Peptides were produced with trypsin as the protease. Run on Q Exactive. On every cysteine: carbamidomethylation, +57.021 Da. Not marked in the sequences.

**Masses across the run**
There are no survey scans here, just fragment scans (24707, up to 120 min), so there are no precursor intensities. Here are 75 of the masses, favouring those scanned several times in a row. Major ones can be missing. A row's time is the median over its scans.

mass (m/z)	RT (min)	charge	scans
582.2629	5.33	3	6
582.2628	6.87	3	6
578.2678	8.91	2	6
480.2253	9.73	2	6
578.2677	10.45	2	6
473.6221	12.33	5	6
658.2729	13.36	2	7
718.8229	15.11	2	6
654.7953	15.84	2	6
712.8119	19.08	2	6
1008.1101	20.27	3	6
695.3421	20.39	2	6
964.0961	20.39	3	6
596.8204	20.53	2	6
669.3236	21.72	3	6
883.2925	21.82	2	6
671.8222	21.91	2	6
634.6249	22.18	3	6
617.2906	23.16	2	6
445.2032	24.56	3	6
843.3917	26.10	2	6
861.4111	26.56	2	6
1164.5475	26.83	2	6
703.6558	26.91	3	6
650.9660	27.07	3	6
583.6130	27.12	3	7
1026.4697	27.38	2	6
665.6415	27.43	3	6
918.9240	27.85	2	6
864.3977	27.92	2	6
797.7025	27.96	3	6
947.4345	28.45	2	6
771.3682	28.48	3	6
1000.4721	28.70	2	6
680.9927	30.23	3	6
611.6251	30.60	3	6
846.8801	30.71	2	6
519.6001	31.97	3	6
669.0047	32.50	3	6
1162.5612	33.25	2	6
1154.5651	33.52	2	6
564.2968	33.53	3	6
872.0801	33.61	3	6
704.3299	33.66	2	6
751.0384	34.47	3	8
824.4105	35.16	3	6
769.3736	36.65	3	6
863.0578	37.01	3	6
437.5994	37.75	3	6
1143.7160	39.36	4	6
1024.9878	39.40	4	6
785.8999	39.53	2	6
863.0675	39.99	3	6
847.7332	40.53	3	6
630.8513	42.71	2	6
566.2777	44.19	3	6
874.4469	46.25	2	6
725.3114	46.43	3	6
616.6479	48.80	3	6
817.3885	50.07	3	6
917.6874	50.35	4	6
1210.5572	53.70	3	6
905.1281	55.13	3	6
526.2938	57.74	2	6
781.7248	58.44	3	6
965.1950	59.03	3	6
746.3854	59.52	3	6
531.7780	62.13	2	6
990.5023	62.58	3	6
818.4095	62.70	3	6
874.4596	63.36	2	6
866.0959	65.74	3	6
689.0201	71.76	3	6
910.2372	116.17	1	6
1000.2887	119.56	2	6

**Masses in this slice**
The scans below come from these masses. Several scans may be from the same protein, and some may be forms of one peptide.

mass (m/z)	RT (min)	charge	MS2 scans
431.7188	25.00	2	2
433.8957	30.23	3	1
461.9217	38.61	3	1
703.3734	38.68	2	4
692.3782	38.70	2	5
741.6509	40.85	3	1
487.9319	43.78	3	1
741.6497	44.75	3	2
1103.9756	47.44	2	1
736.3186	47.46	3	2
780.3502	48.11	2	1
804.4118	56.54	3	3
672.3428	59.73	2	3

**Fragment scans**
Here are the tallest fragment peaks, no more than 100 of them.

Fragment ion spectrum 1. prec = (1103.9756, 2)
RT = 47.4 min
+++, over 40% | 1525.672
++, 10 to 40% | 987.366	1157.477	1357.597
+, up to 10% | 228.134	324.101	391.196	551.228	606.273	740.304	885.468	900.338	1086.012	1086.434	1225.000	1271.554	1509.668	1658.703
Proposed sequence: NLYCMPASLAVSCSSMQCK
Reliability: 99%
Fragment ions: 740.304 -> y6 | 900.338 -> y7 | 987.366 -> y8 | 1086.434 -> y9 | 1157.477 -> y10 | 1357.597 -> y12 | 1525.672 -> y14 | 228.134 -> b2 | 391.196 -> b3 | 551.228 -> b4 | 324.101 -> internal YC

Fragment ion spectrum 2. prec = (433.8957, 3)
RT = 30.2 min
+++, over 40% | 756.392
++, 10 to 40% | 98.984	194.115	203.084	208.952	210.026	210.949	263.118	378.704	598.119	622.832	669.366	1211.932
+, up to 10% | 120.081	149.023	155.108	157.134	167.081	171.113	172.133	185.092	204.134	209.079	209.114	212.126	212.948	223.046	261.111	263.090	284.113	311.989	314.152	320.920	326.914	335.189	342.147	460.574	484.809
Proposed sequence: EMVALSGGHTIGK
Reliability: 90%
Fragment ions: 204.134 -> y2 | 669.366 -> y7 | 335.189 -> y7^2 | 756.392 -> y8 | 378.704 -> y8^2 | 342.147 -> b3-H2O

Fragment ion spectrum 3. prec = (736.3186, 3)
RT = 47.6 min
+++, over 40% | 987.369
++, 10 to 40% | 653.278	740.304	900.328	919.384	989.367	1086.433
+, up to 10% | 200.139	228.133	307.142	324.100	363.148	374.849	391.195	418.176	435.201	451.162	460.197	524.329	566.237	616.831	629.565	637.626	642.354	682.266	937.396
The same neutral mass as scan 1, at another charge and at about the same time. Recurring here: that scan's b2, b3, y6, y7, y8 and y9.
Proposed sequence: NLYCMPASLAVSCSSMQCK
Reliability: 99%
Fragment ions: 307.142 -> y2 | 435.201 -> y3 | 566.237 -> y4 | 653.278 -> y5 | 740.304 -> y6 | 900.328 -> y7 | 987.369 -> y8 | 1086.433 -> y9 | 228.133 -> b2 | 391.195 -> b3 | 682.266 -> b5 | 937.396 -> b8 | 418.176 -> y3-NH3 | 919.384 -> b8-H2O | 200.139 -> a2 | 324.100 -> internal YC

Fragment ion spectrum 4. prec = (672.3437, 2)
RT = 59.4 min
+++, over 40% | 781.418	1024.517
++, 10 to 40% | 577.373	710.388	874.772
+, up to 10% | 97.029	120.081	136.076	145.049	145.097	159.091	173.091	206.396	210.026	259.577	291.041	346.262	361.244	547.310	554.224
Proposed sequence: ATFGWAYWTLK
Reliability: 99%
Fragment ions: 361.244 -> y3 | 710.388 -> y5 | 781.418 -> y6 | 1024.517 -> y8 | 173.091 -> b2 | 145.097 -> a2 | 120.081 -> imm(F) | 136.076 -> imm(Y) | 159.091 -> imm(W)

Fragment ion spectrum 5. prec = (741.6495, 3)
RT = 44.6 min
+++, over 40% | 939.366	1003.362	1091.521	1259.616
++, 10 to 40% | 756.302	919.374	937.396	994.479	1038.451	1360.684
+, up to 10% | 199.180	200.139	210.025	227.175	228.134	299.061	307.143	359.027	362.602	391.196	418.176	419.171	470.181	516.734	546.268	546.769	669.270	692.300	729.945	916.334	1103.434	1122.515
Against scan 1, the neutral mass is about 15.99 Da heavier. Shared peaks include that scan's b2 and b3. Shifted by that mass: scan 1's y6 to 756.302, y7 to 916.334, y8 to 1003.362.
Proposed sequence: NLYCMPASLAVSCSSM[+15.9949]QCK
Reliability: 90%
Fragment ions: 307.143 -> y2 | 669.270 -> y5 | 756.302 -> y6 | 916.334 -> y7 | 1003.362 -> y8 | 228.134 -> b2 | 391.196 -> b3 | 937.396 -> b8 | 418.176 -> y3-NH3 | 692.300 -> y6-CH4SO | 939.366 -> y8-CH4SO | 919.374 -> b8-H2O | 200.139 -> a2

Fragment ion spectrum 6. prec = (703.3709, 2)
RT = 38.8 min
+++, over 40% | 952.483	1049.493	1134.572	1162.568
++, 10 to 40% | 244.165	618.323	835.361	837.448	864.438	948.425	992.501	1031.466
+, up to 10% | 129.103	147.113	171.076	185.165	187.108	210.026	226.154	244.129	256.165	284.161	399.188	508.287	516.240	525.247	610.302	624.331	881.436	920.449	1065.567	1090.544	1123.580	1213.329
Proposed sequence: none found

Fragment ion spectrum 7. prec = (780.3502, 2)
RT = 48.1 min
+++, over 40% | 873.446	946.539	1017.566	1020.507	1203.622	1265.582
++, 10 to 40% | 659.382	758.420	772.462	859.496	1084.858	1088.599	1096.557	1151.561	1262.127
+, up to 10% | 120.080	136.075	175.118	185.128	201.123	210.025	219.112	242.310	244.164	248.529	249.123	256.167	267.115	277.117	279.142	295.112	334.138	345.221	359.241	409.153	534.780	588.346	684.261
Proposed sequence: YMNMFDAQVDAVR
Reliability: 99%
Fragment ions: 175.118 -> y1 | 345.221 -> y3 | 758.420 -> y7 | 873.446 -> y8 | 1020.507 -> y9 | 1151.561 -> y10 | 1265.582 -> y11 | 295.112 -> b2 | 409.153 -> b3 | 267.115 -> a2 | 334.138 -> internal FDA | 120.080 -> imm(F) | 136.075 -> imm(Y)

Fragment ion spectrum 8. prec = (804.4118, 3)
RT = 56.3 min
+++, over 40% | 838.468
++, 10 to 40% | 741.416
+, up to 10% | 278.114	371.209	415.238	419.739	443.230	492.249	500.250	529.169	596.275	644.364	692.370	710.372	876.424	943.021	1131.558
Proposed sequence: no peptide assigned

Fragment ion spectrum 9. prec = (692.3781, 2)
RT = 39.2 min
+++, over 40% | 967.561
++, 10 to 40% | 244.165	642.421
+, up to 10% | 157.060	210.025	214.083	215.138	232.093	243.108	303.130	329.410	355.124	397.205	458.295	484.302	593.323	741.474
Proposed sequence: SSGANPEVAITIPK
Reliability: 99%
Fragment ions: 244.165 -> y2 | 458.295 -> y4 | 642.421 -> y6 | 741.474 -> y7 | 484.302 -> y9^2 | 232.093 -> b3 | 303.130 -> b4 | 157.060 -> b2-H2O | 214.083 -> b3-H2O | 243.108 -> internal GAN | 397.205 -> internal PEVA

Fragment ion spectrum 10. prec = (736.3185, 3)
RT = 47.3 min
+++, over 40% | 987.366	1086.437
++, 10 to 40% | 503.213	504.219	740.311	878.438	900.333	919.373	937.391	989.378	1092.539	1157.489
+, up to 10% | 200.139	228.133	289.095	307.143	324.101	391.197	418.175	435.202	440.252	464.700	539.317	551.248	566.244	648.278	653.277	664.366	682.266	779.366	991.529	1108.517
The same precursor as scan 3 and at about the same time. Recurring here: scan 3's y2, y3, y4, y5, y6, y7, y8 and y9.
Proposed sequence: NLYCMPASLAVSCSSMQCK
Reliability: 99%
Fragment ions: 307.143 -> y2 | 435.202 -> y3 | 566.244 -> y4 | 653.277 -> y5 | 740.311 -> y6 | 900.333 -> y7 | 987.366 -> y8 | 1086.437 -> y9 | 1157.489 -> y10 | 228.133 -> b2 | 391.197 -> b3 | 682.266 -> b5 | 937.391 -> b8 | 418.175 -> y3-NH3 | 919.373 -> b8-H2O | 200.139 -> a2 | 289.095 -> internal QC | 324.101 -> internal YC | 440.252 -> internal PASLA | 539.317 -> internal PASLAV

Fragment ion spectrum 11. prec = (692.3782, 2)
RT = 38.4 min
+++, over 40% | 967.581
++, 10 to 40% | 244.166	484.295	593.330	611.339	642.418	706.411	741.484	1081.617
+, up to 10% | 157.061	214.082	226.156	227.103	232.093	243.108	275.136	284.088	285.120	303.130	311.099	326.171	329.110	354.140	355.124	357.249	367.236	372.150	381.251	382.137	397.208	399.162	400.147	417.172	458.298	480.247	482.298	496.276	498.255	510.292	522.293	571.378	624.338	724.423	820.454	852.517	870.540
The same precursor as scan 9. Shared peaks include scan 9's b3, b4, y2, y4, y6, y7 and y9^2.
Proposed sequence: SSGANPEVAITIPK
Reliability: 99%
Fragment ions: 244.166 -> y2 | 357.249 -> y3 | 458.298 -> y4 | 571.378 -> y5 | 642.418 -> y6 | 741.484 -> y7 | 967.581 -> y9 | 484.295 -> y9^2 | 1081.617 -> y10 | 232.093 -> b3 | 303.130 -> b4 | 417.172 -> b5 | 226.156 -> y2-H2O | 852.517 -> y8-H2O | 157.061 -> b2-H2O | 214.082 -> b3-H2O | 285.120 -> b4-H2O | 399.162 -> b5-H2O | 400.147 -> b5-NH3 | 275.136 -> a4 | 227.103 -> internal PE | 243.108 -> internal GAN | 326.171 -> internal PEV | 397.208 -> internal PEVA | 510.292 -> internal PEVAI | 611.339 -> internal PEVAIT

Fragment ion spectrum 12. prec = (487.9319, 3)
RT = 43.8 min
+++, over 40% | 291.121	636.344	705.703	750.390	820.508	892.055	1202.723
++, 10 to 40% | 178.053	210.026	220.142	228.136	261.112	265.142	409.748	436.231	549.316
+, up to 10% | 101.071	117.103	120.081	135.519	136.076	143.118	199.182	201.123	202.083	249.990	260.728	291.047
Proposed sequence: ISNVGLQNSLNFR
Reliability: 90%
Fragment ions: 436.231 -> y3 | 549.316 -> y4 | 636.344 -> y5 | 750.390 -> y6 | 201.123 -> b2 | 101.071 -> imm(Q) | 120.081 -> imm(F)

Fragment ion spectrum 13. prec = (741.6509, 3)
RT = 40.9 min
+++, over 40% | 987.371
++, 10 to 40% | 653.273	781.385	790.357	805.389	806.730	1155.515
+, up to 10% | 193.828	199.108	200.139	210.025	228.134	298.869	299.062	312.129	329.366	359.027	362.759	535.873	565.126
Relative to scan 3, this peptide measures about 16.00 Da heavier. Recurring here: scan 3's b2, y5 and y8.
Proposed sequence: NLYCM[+15.9949]PASLAVSCSSMQCK
Reliability: 60%
Fragment ions: 653.273 -> y5 | 987.371 -> y8 | 228.134 -> b2 | 200.139 -> a2

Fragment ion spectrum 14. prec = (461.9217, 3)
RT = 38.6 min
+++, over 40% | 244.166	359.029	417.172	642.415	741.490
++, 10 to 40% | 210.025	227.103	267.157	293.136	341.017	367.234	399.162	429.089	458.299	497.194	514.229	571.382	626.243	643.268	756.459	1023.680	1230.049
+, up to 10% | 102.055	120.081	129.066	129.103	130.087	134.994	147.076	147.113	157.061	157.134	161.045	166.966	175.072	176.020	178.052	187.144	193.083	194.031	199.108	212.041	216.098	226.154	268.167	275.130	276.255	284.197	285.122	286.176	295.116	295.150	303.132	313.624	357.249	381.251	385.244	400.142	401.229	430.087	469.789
The same neutral mass as scan 11, in a different charge state and at about the same time. Shared peaks include scan 11's b4, b5, y2, y3, y4, y5, y6 and y7.
Proposed sequence: SSGANPEVAITIPK
Reliability: 99%
Fragment ions: 147.113 -> y1 | 244.166 -> y2 | 357.249 -> y3 | 458.299 -> y4 | 571.382 -> y5 | 642.415 -> y6 | 741.490 -> y7 | 175.072 -> b2 | 303.132 -> b4 | 417.172 -> b5 | 514.229 -> b6 | 643.268 -> b7 | 129.103 -> y1-H2O | 130.087 -> y1-NH3 | 226.154 -> y2-H2O | 157.061 -> b2-H2O | 285.122 -> b4-H2O | 399.162 -> b5-H2O | 400.142 -> b5-NH3 | 497.194 -> b6-NH3 | 626.243 -> b7-NH3 | 147.076 -> a2 | 129.066 -> internal GA | 199.108 -> internal PE-CO | 216.098 -> internal SGA | 227.103 -> internal PE | 268.167 -> internal AIT-H2O | 284.197 -> internal VAI | 286.176 -> internal AIT | 385.244 -> internal VAIT | 102.055 -> imm(E)

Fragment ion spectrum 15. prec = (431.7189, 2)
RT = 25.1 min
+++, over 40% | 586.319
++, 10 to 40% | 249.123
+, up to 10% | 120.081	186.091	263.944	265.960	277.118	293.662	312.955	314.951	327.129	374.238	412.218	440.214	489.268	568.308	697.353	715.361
Proposed sequence: FEPDNLK
Reliability: 99%
Fragment ions: 374.238 -> y3 | 489.268 -> y4 | 586.319 -> y5 | 293.662 -> y5^2 | 715.361 -> y6 | 277.118 -> b2 | 568.308 -> y5-H2O | 697.353 -> y6-H2O | 249.123 -> a2 | 327.129 -> internal PDN | 440.214 -> internal PDNL | 120.081 -> imm(F)

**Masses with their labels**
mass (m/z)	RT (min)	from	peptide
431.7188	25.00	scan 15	FEPDNLK
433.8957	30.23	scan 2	EMVALSGGHTIGK
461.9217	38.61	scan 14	SSGANPEVAITIPK
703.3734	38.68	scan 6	unknown
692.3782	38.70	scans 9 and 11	SSGANPEVAITIPK
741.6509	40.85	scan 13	NLYCM[+15.9949]PASLAVSCSSMQCK (uncertain)
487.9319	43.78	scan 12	ISNVGLQNSLNFR
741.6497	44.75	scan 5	NLYCMPASLAVSCSSM[+15.9949]QCK
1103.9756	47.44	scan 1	NLYCMPASLAVSCSSMQCK
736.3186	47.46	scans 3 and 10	NLYCMPASLAVSCSSMQCK
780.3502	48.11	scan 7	YMNMFDAQVDAVR
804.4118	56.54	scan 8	unknown
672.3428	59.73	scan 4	ATFGWAYWTLK